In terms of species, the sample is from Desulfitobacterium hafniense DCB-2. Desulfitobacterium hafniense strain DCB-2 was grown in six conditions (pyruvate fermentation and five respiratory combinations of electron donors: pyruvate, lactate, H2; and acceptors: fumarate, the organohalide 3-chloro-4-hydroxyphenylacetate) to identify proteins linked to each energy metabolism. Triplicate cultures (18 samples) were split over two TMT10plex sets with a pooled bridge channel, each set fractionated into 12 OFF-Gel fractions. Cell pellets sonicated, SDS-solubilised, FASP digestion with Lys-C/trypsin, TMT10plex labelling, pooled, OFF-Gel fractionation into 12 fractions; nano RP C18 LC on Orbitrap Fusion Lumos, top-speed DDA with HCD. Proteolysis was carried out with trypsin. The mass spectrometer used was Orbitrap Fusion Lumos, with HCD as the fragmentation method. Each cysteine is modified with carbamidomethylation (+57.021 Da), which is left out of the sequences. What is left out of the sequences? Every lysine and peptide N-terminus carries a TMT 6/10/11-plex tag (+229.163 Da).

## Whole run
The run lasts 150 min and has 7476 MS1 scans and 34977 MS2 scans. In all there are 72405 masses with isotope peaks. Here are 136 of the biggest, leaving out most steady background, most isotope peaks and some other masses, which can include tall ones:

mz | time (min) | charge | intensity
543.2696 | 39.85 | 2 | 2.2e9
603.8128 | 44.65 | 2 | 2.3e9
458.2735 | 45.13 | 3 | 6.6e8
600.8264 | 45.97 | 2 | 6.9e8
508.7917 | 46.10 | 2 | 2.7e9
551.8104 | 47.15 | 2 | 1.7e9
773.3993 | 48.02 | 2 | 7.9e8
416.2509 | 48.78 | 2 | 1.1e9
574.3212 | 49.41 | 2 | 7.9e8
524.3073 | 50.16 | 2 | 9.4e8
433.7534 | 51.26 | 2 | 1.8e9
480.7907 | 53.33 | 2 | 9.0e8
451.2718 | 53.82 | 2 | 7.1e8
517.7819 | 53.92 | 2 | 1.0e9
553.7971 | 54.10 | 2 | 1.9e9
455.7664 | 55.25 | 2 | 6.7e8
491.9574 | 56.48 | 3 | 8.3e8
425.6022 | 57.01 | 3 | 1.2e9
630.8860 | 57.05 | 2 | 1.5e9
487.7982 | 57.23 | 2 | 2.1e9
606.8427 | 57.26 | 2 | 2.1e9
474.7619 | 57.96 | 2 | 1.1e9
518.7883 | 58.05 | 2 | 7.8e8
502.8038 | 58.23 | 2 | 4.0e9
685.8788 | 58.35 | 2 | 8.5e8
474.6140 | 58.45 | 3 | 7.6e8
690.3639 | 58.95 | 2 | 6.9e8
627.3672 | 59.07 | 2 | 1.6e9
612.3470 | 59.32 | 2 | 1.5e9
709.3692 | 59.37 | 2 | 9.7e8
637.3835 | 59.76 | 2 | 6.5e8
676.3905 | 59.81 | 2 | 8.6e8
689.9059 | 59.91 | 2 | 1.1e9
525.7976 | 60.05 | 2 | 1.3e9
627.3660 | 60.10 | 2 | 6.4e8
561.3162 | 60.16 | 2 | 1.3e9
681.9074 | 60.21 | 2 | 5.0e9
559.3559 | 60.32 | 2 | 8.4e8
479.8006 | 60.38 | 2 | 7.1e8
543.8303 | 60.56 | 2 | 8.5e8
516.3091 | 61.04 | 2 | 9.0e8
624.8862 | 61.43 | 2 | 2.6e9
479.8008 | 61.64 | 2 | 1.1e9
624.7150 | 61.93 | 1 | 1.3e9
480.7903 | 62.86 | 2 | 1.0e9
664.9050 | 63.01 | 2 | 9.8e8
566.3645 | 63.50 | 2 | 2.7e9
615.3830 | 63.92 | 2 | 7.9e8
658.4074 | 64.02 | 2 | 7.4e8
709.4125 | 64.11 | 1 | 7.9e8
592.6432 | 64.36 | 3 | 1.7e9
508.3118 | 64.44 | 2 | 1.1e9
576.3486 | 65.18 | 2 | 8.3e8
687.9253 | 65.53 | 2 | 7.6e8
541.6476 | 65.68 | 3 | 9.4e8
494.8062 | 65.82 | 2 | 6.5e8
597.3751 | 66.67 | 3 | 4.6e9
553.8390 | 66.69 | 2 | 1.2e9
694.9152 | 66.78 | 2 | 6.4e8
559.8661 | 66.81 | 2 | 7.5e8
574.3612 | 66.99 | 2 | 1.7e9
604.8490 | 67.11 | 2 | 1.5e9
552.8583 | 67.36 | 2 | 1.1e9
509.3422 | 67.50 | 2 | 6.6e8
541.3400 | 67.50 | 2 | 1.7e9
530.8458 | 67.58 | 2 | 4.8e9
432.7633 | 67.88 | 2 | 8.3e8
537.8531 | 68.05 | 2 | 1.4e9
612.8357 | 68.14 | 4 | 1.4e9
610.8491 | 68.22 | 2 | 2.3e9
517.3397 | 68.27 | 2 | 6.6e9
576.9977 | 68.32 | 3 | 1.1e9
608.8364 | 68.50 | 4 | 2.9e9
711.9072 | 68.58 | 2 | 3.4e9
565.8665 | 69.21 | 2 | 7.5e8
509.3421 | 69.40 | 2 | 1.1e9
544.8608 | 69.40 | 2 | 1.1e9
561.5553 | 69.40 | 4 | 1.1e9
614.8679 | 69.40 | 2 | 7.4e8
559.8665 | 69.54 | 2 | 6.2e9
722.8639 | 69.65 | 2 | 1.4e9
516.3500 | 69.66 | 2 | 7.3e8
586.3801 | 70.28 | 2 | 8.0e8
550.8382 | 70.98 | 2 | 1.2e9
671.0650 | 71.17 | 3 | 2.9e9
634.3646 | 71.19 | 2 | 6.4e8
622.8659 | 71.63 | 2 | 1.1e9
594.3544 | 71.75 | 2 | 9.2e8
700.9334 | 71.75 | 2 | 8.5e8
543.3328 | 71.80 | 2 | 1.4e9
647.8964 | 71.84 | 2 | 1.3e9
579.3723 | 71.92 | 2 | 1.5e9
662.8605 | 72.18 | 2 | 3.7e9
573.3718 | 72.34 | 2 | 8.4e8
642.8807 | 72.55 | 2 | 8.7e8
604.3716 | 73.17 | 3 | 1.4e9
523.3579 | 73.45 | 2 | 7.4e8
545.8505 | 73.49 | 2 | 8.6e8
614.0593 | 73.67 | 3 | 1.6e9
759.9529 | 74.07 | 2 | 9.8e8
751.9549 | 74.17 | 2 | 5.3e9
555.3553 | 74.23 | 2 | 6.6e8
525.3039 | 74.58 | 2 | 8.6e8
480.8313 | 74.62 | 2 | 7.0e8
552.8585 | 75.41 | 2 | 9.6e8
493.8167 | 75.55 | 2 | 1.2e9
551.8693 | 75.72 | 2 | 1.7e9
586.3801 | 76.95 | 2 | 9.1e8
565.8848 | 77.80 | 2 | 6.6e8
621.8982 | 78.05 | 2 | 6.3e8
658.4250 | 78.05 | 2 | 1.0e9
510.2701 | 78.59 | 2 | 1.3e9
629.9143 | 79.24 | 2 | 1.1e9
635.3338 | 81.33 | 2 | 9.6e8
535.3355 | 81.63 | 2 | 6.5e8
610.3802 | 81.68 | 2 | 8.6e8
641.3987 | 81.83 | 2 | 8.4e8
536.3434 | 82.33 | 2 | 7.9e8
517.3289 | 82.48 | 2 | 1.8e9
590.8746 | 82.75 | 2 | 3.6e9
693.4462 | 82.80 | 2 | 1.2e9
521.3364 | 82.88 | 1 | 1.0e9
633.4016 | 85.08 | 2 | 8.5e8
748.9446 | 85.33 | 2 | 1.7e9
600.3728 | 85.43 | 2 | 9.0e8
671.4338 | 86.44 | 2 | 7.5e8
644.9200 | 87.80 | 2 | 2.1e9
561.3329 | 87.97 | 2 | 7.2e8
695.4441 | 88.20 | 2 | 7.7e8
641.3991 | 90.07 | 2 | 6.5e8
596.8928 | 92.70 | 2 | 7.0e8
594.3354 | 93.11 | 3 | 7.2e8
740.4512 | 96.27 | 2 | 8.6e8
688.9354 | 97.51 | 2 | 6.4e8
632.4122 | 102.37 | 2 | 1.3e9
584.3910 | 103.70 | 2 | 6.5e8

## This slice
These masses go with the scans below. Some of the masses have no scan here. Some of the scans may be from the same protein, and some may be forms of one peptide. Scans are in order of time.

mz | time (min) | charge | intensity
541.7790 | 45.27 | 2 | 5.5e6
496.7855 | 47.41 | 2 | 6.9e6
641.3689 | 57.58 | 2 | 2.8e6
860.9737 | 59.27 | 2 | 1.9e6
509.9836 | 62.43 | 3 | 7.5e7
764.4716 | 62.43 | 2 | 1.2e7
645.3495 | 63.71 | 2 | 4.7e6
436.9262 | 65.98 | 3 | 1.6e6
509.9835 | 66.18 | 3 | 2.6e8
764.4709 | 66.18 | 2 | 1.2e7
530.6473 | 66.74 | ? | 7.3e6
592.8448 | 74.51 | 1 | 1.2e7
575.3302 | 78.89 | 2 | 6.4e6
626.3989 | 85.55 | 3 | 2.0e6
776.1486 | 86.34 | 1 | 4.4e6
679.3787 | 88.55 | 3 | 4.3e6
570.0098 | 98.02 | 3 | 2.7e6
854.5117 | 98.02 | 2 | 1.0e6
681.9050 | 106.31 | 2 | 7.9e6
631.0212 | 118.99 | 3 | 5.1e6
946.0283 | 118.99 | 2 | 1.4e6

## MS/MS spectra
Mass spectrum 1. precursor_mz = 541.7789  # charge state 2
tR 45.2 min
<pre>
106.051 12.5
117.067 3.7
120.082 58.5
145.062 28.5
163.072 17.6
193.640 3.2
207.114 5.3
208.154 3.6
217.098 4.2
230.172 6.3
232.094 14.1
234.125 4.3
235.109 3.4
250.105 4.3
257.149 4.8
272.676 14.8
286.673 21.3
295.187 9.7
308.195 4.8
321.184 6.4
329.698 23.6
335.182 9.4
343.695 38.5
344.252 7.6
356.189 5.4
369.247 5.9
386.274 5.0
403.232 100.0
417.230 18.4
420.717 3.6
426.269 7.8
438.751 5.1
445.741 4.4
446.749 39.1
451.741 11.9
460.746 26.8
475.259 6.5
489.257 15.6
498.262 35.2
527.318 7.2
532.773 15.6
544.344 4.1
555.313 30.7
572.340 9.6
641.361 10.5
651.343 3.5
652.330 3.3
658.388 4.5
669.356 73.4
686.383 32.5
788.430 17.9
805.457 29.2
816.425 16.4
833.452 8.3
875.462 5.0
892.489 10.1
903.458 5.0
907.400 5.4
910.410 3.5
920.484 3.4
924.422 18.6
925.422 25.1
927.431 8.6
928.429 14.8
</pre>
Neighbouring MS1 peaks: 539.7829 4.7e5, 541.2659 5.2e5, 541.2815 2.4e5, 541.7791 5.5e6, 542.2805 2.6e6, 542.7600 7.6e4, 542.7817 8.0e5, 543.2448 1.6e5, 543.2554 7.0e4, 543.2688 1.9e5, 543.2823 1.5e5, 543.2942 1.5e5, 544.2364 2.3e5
Candidate sequences: {"RGENFSGS": "99%"}
What each peak is: 669.36 = b4-NH3 | 120.08 = F immonium | 343.70 = b4++ | 686.38 = b4 | 555.31 = b3-NH3 | 805.46 = a5 | 145.06 = y2-H2O | 460.75 = b6++ | 417.23 = b5++ | 163.07 = y2 | 816.43 = b5-NH3 | 489.26 = b7++ | 532.77 = parent-H2O++ | 232.09 = y3-H2O | 106.05 = y1 | 451.74 = b6-H2O++ | 892.49 = a6 | 572.34 = b3 | 335.18 = b4-NH3++ | 833.45 = b5 | 426.27 = b2-NH3 | 230.17 = cleaved tag | 207.11 = FS-CO internal | 386.27 = b1 | 903.46 = b6-NH3 | 658.39 = a4 | 250.11 = y3 | 217.10 = FS-H2O internal | 544.34 = a3 | 920.48 = b6 | 235.11 = FS internal

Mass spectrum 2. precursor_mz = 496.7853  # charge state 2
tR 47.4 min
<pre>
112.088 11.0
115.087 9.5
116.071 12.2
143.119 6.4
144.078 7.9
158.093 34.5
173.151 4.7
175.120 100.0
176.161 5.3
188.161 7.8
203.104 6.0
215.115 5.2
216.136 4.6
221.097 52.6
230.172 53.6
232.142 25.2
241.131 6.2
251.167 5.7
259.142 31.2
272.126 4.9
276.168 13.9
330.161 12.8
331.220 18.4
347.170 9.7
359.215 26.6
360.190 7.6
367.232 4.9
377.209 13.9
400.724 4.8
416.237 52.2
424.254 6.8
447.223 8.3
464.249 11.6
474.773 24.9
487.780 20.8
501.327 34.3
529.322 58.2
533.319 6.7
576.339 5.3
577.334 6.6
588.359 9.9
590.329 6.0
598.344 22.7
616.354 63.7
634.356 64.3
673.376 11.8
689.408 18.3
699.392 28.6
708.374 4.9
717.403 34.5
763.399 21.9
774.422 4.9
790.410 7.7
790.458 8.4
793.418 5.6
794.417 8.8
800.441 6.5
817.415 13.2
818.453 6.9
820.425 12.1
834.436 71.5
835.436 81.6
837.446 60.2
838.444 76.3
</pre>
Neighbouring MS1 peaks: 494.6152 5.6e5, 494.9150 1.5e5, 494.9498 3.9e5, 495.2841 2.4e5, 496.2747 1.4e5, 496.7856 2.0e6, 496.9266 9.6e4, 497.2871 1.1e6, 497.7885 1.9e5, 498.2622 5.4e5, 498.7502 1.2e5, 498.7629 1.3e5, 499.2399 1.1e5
Candidate sequences: {"EGISTTR": "99%"}
What each peak is: 175.12 = y1 | 634.36 = y6 | 616.35 = b4 | 529.32 = b3 | 230.17 = cleaved tag | 416.24 = b2 | 158.09 = y1-NH3 | 717.40 = b5 | 501.33 = a3 | 259.14 = y2-NH3 | 699.39 = b5-H2O | 359.22 = b1 | 598.34 = b4-H2O | 487.78 = parent-H2O++ | 331.22 = a1 | 689.41 = a5 | 276.17 = y2 | 464.25 = y4 | 112.09 = R-NH3 immonium | 588.36 = a4 | 790.46 = a6 | 447.22 = y4-NH3 | 360.19 = y3-NH3 | 818.45 = b6 | 577.33 = y5 | 800.44 = b6-H2O | 203.10 = TT internal

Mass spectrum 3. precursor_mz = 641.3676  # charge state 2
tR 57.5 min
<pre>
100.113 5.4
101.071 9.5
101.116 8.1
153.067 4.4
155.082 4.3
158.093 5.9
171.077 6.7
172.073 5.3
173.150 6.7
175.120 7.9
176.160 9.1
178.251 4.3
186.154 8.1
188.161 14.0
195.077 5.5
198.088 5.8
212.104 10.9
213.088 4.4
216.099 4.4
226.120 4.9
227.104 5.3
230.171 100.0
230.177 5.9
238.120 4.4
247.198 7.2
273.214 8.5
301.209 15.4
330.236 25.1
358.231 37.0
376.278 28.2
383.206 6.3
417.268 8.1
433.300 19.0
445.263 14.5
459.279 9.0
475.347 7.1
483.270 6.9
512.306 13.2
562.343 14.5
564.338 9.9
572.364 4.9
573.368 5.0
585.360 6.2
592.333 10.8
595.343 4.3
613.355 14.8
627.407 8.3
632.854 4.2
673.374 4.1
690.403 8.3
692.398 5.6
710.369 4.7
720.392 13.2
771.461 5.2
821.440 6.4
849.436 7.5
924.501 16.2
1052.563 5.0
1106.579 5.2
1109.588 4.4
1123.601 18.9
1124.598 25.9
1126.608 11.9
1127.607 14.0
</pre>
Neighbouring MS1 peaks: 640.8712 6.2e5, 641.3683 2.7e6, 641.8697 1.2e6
Candidate sequences: {"QSFQEGK": "99%"}
What each peak is: 230.17 = cleaved tag | 358.23 = b1 | 376.28 = y1 | 330.24 = a1 | 433.30 = y2 | 924.50 = y6 | 562.34 = y3 | 445.26 = b2 | 720.39 = b4 | 592.33 = b3 | 564.34 = a3 | 101.07 = Q immonium | 690.40 = y4 | 417.27 = a2 | 849.44 = b5 | 821.44 = a5 | 692.40 = a4 | 632.85 = parent-NH3++ | 673.37 = y4-NH3

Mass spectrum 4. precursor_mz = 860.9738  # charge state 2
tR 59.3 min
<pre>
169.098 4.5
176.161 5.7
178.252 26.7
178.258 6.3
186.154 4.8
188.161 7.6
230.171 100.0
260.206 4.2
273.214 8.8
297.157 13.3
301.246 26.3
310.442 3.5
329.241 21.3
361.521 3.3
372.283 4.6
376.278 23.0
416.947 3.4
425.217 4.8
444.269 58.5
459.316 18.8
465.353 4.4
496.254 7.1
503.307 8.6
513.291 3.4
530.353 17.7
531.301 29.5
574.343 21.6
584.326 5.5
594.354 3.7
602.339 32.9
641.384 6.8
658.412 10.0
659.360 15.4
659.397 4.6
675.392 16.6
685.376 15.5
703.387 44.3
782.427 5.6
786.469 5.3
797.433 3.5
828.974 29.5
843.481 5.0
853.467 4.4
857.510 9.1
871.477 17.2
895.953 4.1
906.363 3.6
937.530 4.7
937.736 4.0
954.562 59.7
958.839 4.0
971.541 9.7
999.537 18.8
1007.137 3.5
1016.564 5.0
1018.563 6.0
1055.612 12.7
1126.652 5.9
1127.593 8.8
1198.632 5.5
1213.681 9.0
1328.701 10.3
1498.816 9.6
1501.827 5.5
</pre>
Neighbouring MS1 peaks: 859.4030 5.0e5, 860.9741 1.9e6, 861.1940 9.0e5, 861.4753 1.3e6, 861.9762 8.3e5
Candidate sequences: {"VDSATPAQQAM[Oxidation]K": "99%"}
What each peak is: 230.17 = cleaved tag | 954.56 = y7-CH4SO | 444.27 = b2 | 703.39 = b5 | 602.34 = b4 | 531.30 = b3 | 828.97 = parent-CH4SO++ | 301.25 = a1 | 376.28 = y1 | 574.34 = a4 | 329.24 = b1 | 459.32 = y2-CH4SO | 999.54 = b8 | 530.35 = y3-CH4SO | 871.48 = b7 | 675.39 = a5 | 685.38 = b5-H2O | 297.16 = PAQ internal | 1055.61 = y8-CH4SO | 1328.70 = y11-CH4SO | 658.41 = y4-CH4SO | 971.54 = a8 | 857.51 = y6-CH4SO | 1213.68 = y10-CH4SO | 1127.59 = b9 | 503.31 = a3 | 496.25 = PAQQA internal | 1018.56 = y7 | 1126.65 = y9-CH4SO | 782.43 = b6-H2O | 1198.63 = b10 | 584.33 = b4-H2O | 786.47 = y5-CH4SO | 843.48 = a7 | 425.22 = PAQQ internal | 853.47 = b7-H2O | 594.35 = y3 | 513.29 = b3-H2O

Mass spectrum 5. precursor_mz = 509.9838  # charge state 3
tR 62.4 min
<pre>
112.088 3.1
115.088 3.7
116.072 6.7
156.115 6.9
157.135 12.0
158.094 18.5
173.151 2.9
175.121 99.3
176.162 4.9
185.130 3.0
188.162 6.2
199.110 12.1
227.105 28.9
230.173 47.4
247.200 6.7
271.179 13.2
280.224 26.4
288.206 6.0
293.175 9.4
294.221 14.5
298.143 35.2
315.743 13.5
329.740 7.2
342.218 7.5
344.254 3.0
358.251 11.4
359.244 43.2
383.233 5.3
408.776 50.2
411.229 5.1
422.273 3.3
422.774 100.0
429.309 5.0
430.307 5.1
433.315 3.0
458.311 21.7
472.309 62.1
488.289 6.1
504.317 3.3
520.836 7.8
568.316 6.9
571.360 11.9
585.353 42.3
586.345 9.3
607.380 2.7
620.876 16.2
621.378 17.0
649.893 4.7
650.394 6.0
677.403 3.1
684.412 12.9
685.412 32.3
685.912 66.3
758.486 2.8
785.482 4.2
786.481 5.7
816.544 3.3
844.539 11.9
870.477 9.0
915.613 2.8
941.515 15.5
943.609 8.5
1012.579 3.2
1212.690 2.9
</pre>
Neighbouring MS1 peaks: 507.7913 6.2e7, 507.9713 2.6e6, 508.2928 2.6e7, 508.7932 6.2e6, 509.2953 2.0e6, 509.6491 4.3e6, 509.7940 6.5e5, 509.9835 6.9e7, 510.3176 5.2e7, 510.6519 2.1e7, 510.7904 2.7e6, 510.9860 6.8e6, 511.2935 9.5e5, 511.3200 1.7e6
Candidate sequences: {"KAGEVPEAIR": "99%"}
What each peak is: 422.77 = b4++ | 175.12 = y1 | 472.31 = b5++ | 230.17 = cleaved tag | 359.24 = y3 | 585.35 = b7++ | 298.14 = PEA internal | 227.11 = PE internal | 158.09 = y1-NH3 | 621.38 = b8++ isotope | 620.88 = b8++ | 941.52 = y9 | 294.22 = b1++ | 271.18 = y2-NH3 | 684.41 = y6 | 199.11 = PE-CO internal | 157.14 = AI-CO internal | 844.54 = b4 | 358.25 = b3++ | 293.18 = y5++ | 870.48 = y8 | 943.61 = b5 | 520.84 = b6++ | 342.22 = y3-NH3 | 329.74 = b2++ | 568.32 = y5-NH3 | 488.29 = y4 | 288.21 = y2 | 411.23 = PEAI internal | 816.54 = a4 | 112.09 = R-NH3 immonium | 185.13 = AI internal | 915.61 = a5

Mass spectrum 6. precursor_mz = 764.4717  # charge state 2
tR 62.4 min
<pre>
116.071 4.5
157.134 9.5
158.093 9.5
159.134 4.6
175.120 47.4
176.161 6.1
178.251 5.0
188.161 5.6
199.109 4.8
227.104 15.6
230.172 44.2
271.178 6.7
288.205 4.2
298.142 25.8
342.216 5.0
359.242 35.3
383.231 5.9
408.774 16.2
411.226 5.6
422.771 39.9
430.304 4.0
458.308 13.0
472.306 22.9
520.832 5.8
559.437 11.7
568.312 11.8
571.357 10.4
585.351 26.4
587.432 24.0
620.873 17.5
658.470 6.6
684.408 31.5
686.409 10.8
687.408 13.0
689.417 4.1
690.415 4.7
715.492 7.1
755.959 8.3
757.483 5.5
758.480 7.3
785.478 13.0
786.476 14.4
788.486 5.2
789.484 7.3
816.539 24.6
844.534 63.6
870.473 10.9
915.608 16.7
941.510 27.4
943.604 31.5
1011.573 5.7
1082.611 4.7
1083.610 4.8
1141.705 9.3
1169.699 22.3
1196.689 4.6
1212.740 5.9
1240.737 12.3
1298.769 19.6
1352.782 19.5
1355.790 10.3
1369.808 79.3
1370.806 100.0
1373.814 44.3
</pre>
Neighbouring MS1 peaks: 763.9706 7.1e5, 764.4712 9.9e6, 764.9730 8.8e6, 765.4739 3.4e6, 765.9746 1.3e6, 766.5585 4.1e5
Same neutral mass as scan 5, at another charge and at about the same time. The peaks in common include that scan's b7++, b8++, y1, y2, y3, y6, y8 and y9.
Candidate sequences: {"KAGEVPEAIR": "99%"}
What each peak is: 844.53 = b4 | 175.12 = y1 | 230.17 = cleaved tag | 359.24 = y3 | 943.60 = b5 | 684.41 = y6 | 941.51 = y9 | 585.35 = b7++ | 298.14 = PEA internal | 816.54 = a4 | 587.43 = b1 | 472.31 = b5++ | 1169.70 = b7 | 620.87 = b8++ | 915.61 = a5 | 227.10 = PE internal | 1240.74 = b8 | 568.31 = y5-NH3 | 559.44 = a1 | 870.47 = y8 | 158.09 = y1-NH3 | 1141.71 = a7 | 755.96 = parent-NH3++ | 715.49 = b3 | 271.18 = y2-NH3 | 658.47 = b2 | 1212.74 = a8 | 520.83 = b6++ | 411.23 = PEAI internal | 342.22 = y3-NH3 | 199.11 = PE-CO internal | 288.21 = y2

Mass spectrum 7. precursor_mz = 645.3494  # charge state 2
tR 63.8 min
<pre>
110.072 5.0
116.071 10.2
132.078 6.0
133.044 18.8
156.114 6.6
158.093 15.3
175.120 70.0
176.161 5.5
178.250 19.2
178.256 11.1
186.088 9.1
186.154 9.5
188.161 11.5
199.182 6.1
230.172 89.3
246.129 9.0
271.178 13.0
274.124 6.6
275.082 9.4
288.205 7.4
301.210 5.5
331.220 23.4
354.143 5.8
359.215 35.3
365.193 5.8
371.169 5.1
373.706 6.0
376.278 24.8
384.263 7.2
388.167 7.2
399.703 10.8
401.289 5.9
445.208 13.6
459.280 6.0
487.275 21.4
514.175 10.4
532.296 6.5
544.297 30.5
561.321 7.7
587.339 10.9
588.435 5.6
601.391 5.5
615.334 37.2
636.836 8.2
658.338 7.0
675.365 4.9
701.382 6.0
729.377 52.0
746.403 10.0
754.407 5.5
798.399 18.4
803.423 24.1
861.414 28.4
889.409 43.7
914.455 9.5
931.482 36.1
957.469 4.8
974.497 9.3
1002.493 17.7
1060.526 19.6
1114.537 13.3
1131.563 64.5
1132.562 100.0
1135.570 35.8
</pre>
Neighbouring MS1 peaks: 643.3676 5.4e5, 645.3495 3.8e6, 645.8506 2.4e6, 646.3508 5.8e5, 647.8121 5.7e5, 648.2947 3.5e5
Candidate sequences: {"EQGANCLLR": "99%"}
What each peak is: 230.17 = cleaved tag | 175.12 = y1 | 729.38 = b5 | 889.41 = b6 | 615.33 = b4 | 931.48 = y8 | 359.22 = b1 | 544.30 = b3 | 861.41 = a6 | 803.42 = y7 | 331.22 = a1 | 487.28 = b2 | 133.04 = C(cam) immonium | 1002.49 = b7 | 158.09 = y1-NH3 | 271.18 = y2-NH3 | 587.34 = a4 | 746.40 = y6 | 914.46 = y8-NH3 | 275.08 = NC internal | 974.50 = a7 | 186.09 = QG internal | 246.13 = CL-CO internal | 636.84 = parent-NH3++ | 561.32 = y4 | 288.21 = y2 | 388.17 = NCL internal | 384.26 = y3-NH3 | 658.34 = y5-NH3 | 274.12 = CL internal | 459.28 = a2 | 373.71 = y6++ | 701.38 = a5 | 401.29 = y3 | 365.19 = y6-NH3++ | 371.17 = QGAN internal | 675.37 = y5

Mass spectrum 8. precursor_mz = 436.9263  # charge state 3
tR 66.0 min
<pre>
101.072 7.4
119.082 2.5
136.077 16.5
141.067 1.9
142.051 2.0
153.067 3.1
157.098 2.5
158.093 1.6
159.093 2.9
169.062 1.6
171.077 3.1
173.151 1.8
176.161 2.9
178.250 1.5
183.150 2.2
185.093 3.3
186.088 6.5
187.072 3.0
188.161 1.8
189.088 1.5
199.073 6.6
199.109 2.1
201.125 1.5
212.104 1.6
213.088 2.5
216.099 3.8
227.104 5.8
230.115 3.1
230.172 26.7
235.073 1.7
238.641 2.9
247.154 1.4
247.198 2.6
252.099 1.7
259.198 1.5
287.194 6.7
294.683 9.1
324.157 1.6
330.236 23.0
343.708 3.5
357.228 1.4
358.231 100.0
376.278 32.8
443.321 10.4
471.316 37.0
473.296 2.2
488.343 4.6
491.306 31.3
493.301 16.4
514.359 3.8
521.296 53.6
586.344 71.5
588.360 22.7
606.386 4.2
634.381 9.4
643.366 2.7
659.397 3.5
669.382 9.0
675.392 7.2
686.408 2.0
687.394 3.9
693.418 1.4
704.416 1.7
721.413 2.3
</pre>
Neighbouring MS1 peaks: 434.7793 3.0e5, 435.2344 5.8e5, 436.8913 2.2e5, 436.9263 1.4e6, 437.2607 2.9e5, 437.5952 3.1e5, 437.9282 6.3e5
Candidate sequences: {"QYISPDK": "99%"}
What each peak is: 358.23 = b1 | 521.30 = b2 | 376.28 = y1 | 491.31 = y2 | 230.17 = cleaved tag | 330.24 = a1 | 588.36 = y3 | 136.08 = Y immonium | 493.30 = a2 | 634.38 = b3 | 294.68 = y3++ | 101.07 = Q immonium | 675.39 = y4 | 606.39 = a3 | 185.09 = SP internal | 157.10 = SP-CO internal | 213.09 = PD internal | 721.41 = b4 | 473.30 = y2-H2O | 201.13 = IS internal | 693.42 = a4

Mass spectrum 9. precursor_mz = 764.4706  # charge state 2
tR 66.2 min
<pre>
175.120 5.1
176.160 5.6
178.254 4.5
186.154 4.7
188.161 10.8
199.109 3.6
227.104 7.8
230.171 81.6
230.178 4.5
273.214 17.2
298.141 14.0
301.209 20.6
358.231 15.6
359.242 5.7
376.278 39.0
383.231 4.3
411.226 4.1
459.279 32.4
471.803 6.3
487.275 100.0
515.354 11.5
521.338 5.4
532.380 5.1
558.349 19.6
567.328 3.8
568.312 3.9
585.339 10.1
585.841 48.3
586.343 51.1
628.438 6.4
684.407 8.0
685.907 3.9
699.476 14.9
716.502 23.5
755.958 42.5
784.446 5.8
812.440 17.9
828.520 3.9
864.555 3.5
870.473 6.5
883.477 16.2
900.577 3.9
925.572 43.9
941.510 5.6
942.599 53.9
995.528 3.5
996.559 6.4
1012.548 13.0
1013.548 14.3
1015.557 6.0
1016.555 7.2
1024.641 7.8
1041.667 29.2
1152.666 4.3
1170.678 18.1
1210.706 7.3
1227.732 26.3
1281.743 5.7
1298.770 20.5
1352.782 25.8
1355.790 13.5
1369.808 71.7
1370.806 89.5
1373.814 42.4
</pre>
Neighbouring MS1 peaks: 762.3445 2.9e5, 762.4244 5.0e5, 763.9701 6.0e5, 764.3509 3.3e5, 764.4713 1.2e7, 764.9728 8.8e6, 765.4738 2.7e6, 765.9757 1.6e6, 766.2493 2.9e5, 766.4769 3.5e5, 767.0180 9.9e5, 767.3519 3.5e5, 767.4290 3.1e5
Candidate sequences: {"AGEVPEAIRK": "99%"}
What each peak is: 487.28 = b3 | 230.17 = cleaved tag | 942.60 = y6 | 586.34 = b4 | 925.57 = y6-NH3 | 755.96 = parent-NH3++ | 376.28 = y1 | 459.28 = a3 | 1041.67 = y7 | 1227.73 = y9 | 716.50 = y4 | 301.21 = b1 | 558.35 = a4 | 812.44 = b6 | 273.21 = a1 | 883.48 = b7 | 358.23 = b2 | 699.48 = y4-NH3 | 298.14 = PEA internal | 515.35 = y2-NH3 | 227.10 = PE internal | 1024.64 = y7-NH3 | 1210.71 = y9-NH3 | 628.44 = y3-NH3 | 996.56 = b8 | 471.80 = y6++ | 784.45 = a6 | 521.34 = y7++ | 532.38 = y2 | 1152.67 = b9 | 411.23 = PEAI internal | 828.52 = y5-NH3 | 567.33 = PEAIR internal | 199.11 = PE-CO internal

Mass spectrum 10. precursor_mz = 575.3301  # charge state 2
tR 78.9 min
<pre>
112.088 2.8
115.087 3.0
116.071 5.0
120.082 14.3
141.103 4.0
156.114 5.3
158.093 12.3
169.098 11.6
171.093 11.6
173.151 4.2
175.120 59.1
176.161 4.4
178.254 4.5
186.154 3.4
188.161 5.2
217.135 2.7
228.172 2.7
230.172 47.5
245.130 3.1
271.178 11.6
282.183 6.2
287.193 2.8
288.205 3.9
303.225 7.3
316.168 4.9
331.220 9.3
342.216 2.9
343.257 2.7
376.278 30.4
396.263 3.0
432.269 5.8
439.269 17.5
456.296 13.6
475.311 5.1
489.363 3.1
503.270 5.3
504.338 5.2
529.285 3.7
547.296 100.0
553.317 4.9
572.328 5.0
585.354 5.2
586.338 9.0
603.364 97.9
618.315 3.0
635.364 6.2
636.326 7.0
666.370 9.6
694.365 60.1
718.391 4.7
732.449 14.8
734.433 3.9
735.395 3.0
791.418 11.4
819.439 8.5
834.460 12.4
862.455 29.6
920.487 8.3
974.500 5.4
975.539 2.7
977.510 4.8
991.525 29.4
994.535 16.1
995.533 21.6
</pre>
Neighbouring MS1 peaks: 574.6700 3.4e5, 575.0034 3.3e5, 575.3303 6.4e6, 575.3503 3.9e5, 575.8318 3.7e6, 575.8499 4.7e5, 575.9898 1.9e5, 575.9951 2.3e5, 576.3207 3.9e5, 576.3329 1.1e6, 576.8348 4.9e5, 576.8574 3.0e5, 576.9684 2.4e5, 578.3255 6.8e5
Candidate sequences: {"TTDFPALR": "99%"}
What each peak is: 547.30 = b3 | 603.36 = y5 | 694.37 = b4 | 175.12 = y1 | 230.17 = cleaved tag | 862.46 = b6 | 439.27 = y4-NH3 | 120.08 = F immonium | 456.30 = y4 | 834.46 = a6 | 158.09 = y1-NH3 | 271.18 = y2-NH3 | 169.10 = PA internal | 791.42 = b5 | 666.37 = a4 | 331.22 = b1 | 586.34 = y5-NH3 | 819.44 = y7 | 303.23 = a1 | 282.18 = PAL internal | 432.27 = b2 | 316.17 = FPA internal | 718.39 = y6 | 141.10 = PA-CO internal | 288.21 = y2 | 529.29 = b3-H2O | 245.13 = FP internal | 342.22 = y3-NH3 | 112.09 = R-NH3 immonium | 217.14 = FP-CO internal | 975.54 = b7

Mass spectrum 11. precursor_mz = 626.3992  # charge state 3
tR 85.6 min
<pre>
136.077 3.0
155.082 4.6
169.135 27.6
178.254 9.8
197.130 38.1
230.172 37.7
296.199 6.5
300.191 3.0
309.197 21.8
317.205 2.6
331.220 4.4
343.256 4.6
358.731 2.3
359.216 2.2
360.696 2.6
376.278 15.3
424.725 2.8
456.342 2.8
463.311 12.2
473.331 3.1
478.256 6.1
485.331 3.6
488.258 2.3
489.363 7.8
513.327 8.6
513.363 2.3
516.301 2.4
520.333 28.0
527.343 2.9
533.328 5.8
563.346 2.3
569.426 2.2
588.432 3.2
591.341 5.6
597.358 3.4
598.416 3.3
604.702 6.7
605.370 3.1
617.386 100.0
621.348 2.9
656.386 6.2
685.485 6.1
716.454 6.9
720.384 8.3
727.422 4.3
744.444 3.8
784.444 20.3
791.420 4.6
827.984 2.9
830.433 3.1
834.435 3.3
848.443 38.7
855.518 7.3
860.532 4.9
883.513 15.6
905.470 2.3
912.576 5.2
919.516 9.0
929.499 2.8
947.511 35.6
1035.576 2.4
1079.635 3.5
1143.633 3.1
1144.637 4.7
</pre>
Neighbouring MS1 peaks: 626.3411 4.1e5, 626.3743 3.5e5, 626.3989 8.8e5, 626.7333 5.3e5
Candidate sequences: {"EEAYLKPVLK": "80%"}
What each peak is: 230.17 = cleaved tag | 376.28 = y1 | 489.36 = y2 | 685.49 = y4 | 331.22 = a1 | 588.43 = y3 | 136.08 = Y immonium | 513.36 = y5-NH3++ | 488.26 = b2 | 359.22 = b1

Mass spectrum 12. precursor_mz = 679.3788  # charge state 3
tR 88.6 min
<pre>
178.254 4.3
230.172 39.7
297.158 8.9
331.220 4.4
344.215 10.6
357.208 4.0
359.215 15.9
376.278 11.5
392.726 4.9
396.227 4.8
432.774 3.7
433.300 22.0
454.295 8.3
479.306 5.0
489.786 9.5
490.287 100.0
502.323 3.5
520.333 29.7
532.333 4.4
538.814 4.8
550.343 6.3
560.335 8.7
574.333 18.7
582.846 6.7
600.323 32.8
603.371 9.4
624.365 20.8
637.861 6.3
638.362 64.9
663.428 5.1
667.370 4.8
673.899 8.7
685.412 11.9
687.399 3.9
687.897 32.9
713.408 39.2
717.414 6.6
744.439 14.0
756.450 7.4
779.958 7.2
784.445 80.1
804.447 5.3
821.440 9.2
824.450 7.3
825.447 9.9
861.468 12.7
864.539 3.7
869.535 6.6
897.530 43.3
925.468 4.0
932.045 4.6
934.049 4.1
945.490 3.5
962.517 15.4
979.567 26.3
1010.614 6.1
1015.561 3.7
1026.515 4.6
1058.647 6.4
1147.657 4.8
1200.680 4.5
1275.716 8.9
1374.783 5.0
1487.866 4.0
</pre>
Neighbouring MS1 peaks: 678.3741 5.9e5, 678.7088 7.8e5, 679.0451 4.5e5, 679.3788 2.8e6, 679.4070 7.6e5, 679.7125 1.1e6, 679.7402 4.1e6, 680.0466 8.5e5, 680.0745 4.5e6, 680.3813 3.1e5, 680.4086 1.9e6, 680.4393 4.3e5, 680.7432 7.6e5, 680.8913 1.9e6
Candidate sequences: {"EPSGIALITGSNM[Oxidation]SGK": "99%"}
What each peak is: 784.45 = b6 | 897.53 = b7 | 230.17 = cleaved tag | 713.41 = b5 | 600.32 = b4 | 520.33 = y3 | 433.30 = y2 | 359.22 = b1 | 962.52 = y8-CH4SO | 861.47 = y7-CH4SO | 685.41 = a5 | 376.28 = y1 | 603.37 = y4-CH4SO | 756.45 = a6 | 869.54 = a7 | 717.41 = y5-CH4SO | 1010.61 = b8 | 804.45 = y6-CH4SO | 667.37 = y4 | 1026.52 = y8 | 331.22 = a1 | 925.47 = y7 | 502.32 = y3-H2O

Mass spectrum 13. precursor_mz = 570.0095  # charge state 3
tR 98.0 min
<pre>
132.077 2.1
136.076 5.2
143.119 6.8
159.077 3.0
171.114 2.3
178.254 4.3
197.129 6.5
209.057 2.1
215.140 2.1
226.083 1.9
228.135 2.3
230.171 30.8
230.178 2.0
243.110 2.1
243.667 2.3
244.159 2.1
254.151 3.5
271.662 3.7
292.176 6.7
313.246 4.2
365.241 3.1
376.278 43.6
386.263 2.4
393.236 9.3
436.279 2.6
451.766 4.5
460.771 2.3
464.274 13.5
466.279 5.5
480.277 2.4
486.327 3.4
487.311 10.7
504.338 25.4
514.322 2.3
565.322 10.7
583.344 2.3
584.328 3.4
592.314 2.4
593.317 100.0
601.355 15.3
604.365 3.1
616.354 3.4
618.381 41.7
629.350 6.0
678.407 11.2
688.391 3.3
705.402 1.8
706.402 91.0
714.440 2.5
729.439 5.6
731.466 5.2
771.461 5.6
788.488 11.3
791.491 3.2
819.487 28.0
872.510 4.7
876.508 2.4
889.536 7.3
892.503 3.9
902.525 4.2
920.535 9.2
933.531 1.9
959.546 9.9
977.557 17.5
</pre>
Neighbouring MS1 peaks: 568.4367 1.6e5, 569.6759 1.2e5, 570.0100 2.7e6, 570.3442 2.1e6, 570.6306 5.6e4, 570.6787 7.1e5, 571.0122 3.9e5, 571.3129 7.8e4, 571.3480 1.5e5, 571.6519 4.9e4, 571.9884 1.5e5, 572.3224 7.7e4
Candidate sequences: {"YAEILTGLNQK": "99%"}
What each peak is: 593.32 = b3 | 706.40 = b4 | 376.28 = y1 | 618.38 = y3 | 230.17 = cleaved tag | 819.49 = b5 | 504.34 = y2 | 977.56 = b7 | 601.36 = y3-NH3 | 464.27 = b2 | 788.49 = y5 | 678.41 = a4 | 565.32 = a3 | 487.31 = y2-NH3 | 959.55 = b7-H2O | 393.24 = b1 | 920.54 = b6 | 889.54 = y6 | 143.12 = GL-CO internal | 197.13 = LT-H2O internal | 771.46 = y5-NH3 | 136.08 = Y immonium | 731.47 = y4 | 872.51 = y6-NH3 | 902.53 = b6-H2O | 486.33 = y2-H2O | 688.39 = b4-H2O | 791.49 = a5 | 365.24 = a1 | 159.08 = TG internal | 436.28 = a2 | 714.44 = y4-NH3 | 228.14 = LN internal | 171.11 = GL internal | 244.16 = y2-NH3++ | 215.14 = LT internal | 243.11 = NQ internal

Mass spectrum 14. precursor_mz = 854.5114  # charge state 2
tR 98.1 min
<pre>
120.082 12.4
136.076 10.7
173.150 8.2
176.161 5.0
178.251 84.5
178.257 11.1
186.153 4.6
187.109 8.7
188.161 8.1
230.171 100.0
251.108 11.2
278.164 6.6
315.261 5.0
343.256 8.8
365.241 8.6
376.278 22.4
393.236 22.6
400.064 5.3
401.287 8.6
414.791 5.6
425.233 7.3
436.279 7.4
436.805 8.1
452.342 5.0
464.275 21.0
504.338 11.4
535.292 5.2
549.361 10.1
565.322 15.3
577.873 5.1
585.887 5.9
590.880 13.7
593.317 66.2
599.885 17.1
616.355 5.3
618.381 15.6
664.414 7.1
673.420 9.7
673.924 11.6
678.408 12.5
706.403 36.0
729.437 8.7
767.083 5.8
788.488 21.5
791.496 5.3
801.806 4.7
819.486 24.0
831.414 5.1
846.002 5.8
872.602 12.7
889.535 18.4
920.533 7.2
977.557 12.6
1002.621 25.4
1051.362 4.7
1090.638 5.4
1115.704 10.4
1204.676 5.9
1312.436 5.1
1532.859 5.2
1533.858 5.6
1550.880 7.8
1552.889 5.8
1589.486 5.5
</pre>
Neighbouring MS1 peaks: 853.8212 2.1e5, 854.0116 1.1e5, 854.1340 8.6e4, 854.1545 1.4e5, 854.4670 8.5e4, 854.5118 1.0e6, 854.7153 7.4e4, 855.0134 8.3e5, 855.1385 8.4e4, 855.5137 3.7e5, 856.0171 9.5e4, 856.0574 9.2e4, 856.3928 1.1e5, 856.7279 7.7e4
The same neutral mass as scan 13, at another charge and at about the same time. Recurring here: scan 13's b5, b6, b7, y1, y2, y3, y5 and y6.
Candidate sequences: {"YAEILTGLNQK": "99%"}
What each peak is: 230.17 = cleaved tag | 593.32 = b3 | 706.40 = b4 | 1002.62 = y7 | 819.49 = b5 | 393.24 = b1 | 376.28 = y1 | 788.49 = y5 | 464.28 = b2 | 889.54 = y6 | 618.38 = y3 | 565.32 = a3 | 977.56 = b7 | 678.41 = a4 | 504.34 = y2 | 136.08 = Y immonium | 1115.70 = y8 | 365.24 = a1 | 436.28 = a2 | 920.53 = b6 | 1204.68 = b9 | 846.00 = parent-NH3++ | 1090.64 = b8 | 791.50 = a5

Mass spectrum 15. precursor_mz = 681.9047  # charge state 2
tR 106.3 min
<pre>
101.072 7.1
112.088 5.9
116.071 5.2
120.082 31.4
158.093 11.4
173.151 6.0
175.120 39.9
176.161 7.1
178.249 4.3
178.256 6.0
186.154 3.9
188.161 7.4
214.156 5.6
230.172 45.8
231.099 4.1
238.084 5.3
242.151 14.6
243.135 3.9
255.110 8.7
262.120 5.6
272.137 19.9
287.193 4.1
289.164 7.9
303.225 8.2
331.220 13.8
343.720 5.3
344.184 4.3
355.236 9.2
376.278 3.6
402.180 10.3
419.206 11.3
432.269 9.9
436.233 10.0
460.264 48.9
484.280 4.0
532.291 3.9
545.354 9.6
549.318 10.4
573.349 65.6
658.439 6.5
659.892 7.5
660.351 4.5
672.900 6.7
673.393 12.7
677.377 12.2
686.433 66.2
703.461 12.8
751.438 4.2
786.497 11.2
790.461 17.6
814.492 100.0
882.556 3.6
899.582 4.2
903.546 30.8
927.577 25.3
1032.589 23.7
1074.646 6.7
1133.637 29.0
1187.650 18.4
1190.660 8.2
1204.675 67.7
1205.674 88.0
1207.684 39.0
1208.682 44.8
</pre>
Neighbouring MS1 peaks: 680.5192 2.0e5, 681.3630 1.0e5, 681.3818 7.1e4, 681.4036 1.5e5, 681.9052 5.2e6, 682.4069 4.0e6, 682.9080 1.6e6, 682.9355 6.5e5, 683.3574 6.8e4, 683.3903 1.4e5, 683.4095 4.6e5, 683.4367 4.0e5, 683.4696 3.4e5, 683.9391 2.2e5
Candidate sequences: {"TELLQIFNR": "99%"}
What each peak is: 814.49 = b5 | 686.43 = b4 | 573.35 = b3 | 460.26 = b2 | 230.17 = cleaved tag | 175.12 = y1 | 120.08 = F immonium | 903.55 = y7 | 927.58 = b6 | 1032.59 = y8 | 272.14 = y2-NH3 | 790.46 = y6 | 242.15 = LQ internal | 331.22 = b1 | 673.39 = parent-NH3++ | 677.38 = y5 | 158.09 = y1-NH3 | 419.21 = y3-NH3 | 786.50 = a5 | 549.32 = y4 | 436.23 = y3 | 432.27 = a2 | 545.35 = a3 | 355.24 = LLQ internal | 303.23 = a1 | 289.16 = y2 | 101.07 = Q immonium | 1074.65 = b7 | 672.90 = parent-H2O++ | 658.44 = a4 | 112.09 = R-NH3 immonium | 214.16 = LQ-CO internal | 262.12 = FN internal | 660.35 = y5-NH3 | 899.58 = a6 | 484.28 = ELLQ internal | 243.14 = EL internal | 532.29 = y4-NH3

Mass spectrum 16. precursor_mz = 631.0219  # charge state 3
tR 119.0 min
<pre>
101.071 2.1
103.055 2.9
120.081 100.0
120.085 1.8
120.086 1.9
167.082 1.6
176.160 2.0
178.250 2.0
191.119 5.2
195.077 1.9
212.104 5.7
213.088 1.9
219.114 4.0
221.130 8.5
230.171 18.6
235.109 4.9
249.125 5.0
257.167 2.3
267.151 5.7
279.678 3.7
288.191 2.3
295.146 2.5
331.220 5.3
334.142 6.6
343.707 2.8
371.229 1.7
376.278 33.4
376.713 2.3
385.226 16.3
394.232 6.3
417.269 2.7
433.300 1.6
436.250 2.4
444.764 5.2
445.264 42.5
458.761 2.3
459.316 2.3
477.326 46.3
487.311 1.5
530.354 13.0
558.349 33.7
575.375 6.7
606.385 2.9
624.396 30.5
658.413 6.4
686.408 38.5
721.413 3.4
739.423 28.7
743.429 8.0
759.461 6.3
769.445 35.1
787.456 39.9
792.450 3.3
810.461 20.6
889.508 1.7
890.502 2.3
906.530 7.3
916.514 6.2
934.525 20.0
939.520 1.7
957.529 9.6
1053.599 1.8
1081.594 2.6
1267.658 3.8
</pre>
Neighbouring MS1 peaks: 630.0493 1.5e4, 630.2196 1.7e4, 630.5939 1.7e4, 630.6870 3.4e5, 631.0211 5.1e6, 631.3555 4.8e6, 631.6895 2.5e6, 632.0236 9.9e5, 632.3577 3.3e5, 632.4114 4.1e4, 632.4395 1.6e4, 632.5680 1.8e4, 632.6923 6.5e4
Candidate sequences: {"TNLQTFFADFTK": "99%"}
What each peak is: 120.08 = F immonium | 477.33 = y2 | 445.26 = b2 | 787.46 = b5 | 686.41 = b4 | 769.45 = b5-H2O | 558.35 = b3 | 376.28 = y1 | 624.40 = y3 | 739.42 = y4 | 810.46 = y5 | 934.53 = b6 | 230.17 = cleaved tag | 530.35 = a3 | 957.53 = y6 | 221.13 = TF-CO internal | 906.53 = a6 | 334.14 = FAD internal | 658.41 = a4 | 759.46 = a5 | 916.51 = b6-H2O | 267.15 = FF-CO internal | 331.22 = b1 | 191.12 = FA-CO internal | 249.13 = TF internal | 219.11 = FA internal | 1267.66 = b9 | 721.41 = y4-H2O | 792.45 = y5-H2O | 606.39 = y3-H2O | 417.27 = a2 | 1081.59 = b7 | 295.15 = FF internal | 459.32 = y2-H2O | 101.07 = Q immonium | 1053.60 = a7 | 939.52 = y6-H2O

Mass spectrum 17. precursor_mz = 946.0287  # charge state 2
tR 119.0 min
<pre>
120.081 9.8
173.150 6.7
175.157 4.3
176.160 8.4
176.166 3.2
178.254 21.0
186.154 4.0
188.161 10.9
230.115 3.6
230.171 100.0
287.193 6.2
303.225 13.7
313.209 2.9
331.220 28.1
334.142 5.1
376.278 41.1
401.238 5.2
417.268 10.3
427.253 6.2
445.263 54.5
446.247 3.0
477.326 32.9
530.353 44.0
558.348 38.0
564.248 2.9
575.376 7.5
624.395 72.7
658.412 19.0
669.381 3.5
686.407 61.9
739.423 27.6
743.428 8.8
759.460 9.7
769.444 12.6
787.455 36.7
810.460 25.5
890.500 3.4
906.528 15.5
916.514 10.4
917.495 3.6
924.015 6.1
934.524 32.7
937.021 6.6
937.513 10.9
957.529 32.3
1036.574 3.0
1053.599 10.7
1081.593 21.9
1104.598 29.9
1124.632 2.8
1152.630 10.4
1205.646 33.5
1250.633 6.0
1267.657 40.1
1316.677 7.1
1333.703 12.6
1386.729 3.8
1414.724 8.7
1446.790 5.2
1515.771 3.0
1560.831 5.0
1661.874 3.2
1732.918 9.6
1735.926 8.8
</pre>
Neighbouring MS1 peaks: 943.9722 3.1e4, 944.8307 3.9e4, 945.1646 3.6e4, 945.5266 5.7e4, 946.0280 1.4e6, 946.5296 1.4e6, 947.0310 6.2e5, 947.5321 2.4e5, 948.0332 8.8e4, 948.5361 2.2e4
The same neutral mass as scan 16, at another charge and at about the same time. Recurring here: scan 16's b7, b9, y1, y2, y3, y4, y5 and y6.
Candidate sequences: {"TNLQTFFADFTK": "99%"}
What each peak is: 230.17 = cleaved tag | 624.40 = y3 | 686.41 = b4 | 445.26 = b2 | 530.35 = a3 | 376.28 = y1 | 1267.66 = b9 | 558.35 = b3 | 787.46 = b5 | 1205.65 = y8 | 477.33 = y2 | 934.52 = b6 | 957.53 = y6 | 1104.60 = y7 | 331.22 = b1 | 739.42 = y4 | 810.46 = y5 | 1081.59 = b7 | 658.41 = a4 | 906.53 = a6 | 303.23 = a1 | 769.44 = b5-H2O | 1333.70 = y9 | 937.51 = parent-NH3++ | 1053.60 = a7 | 916.51 = b6-H2O | 1152.63 = b8 | 417.27 = a2 | 120.08 = F immonium | 759.46 = a5 | 1414.72 = b10 | 1316.68 = y9-NH3 | 937.02 = parent-H2O++ | 427.25 = b2-H2O | 1250.63 = b9-NH3 | 1446.79 = y10 | 334.14 = FAD internal | 1560.83 = y11 | 1386.73 = a10 | 230.12 = QT internal | 917.50 = b6-NH3 | 669.38 = b4-NH3 | 1515.77 = b11 | 1124.63 = a8

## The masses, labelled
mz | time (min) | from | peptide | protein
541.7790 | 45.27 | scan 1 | RGENFSGS | Dihydropteroate synthase (B8FZD6)
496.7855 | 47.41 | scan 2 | EGISTTR | DNA mismatch repair protein MutS domain protein (B8FQS5)
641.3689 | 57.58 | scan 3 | QSFQEGK | Peptidase U32 (B8G0M8)
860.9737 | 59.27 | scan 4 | VDSATPAQQAM[Oxidation]K | Peptidase U32 (B8G0M8)
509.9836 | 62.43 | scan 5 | KAGEVPEAIR | rpsE
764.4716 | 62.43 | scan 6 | KAGEVPEAIR | rpsE
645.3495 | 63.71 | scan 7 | EQGANCLLR | Peptidase U32 (B8G0M8)
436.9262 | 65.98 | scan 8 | QYISPDK | Haloacid dehalogenase domain protein hydrolase (B8G044)
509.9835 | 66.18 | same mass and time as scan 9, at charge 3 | AGEVPEAIRK | rpsE
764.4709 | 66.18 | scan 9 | AGEVPEAIRK | rpsE
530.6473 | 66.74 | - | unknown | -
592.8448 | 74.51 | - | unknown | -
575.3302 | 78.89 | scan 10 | TTDFPALR | Haloacid dehalogenase domain protein hydrolase (B8G044)
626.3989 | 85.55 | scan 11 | EEAYLKPVLK (uncertain) | DNA mismatch repair protein MutS domain protein (B8FQS5), if the peptide is right
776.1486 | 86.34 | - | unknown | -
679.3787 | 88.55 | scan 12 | EPSGIALITGSNM[Oxidation]SGK | DNA mismatch repair protein MutS domain protein (B8FQS5)
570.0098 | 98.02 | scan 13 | YAEILTGLNQK | DNA mismatch repair protein MutS domain protein (B8FQS5)
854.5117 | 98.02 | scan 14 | YAEILTGLNQK | DNA mismatch repair protein MutS domain protein (B8FQS5)
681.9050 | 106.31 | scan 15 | TELLQIFNR | Peptidase U32 (B8G0M8)
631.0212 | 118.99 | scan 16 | TNLQTFFADFTK | Haloacid dehalogenase domain protein hydrolase (B8G044)
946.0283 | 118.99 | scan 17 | TNLQTFFADFTK | Haloacid dehalogenase domain protein hydrolase (B8G044)

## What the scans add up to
- Scans 2, 12, 13 and 14: 3 peptides of DNA mismatch repair protein MutS domain protein (Dhaf_3595, B8FQS5). These scans cover residues 83-93, 425-440 and 585-591 of its 607 residues. Scan 11 may belong here too.
- Scans 3, 4, 7 and 15: 4 peptides of Peptidase U32 (Dhaf_0229, B8G0M8). These scans cover residues 296-304, 417-423, 455-466 and 624-632 of its 872 residues.
- Scans 5, 6 and 9: 2 peptides of Small ribosomal subunit protein uS5 (rpsE, B8G1Y3). These scans cover residues 52-62 of its 166 residues.
- Scans 8, 10, 16 and 17: 3 peptides of Haloacid dehalogenase domain protein hydrolase (Dhaf_3082, B8G044). These scans cover residues 35-41, 62-73 and 91-98 of its 231 residues.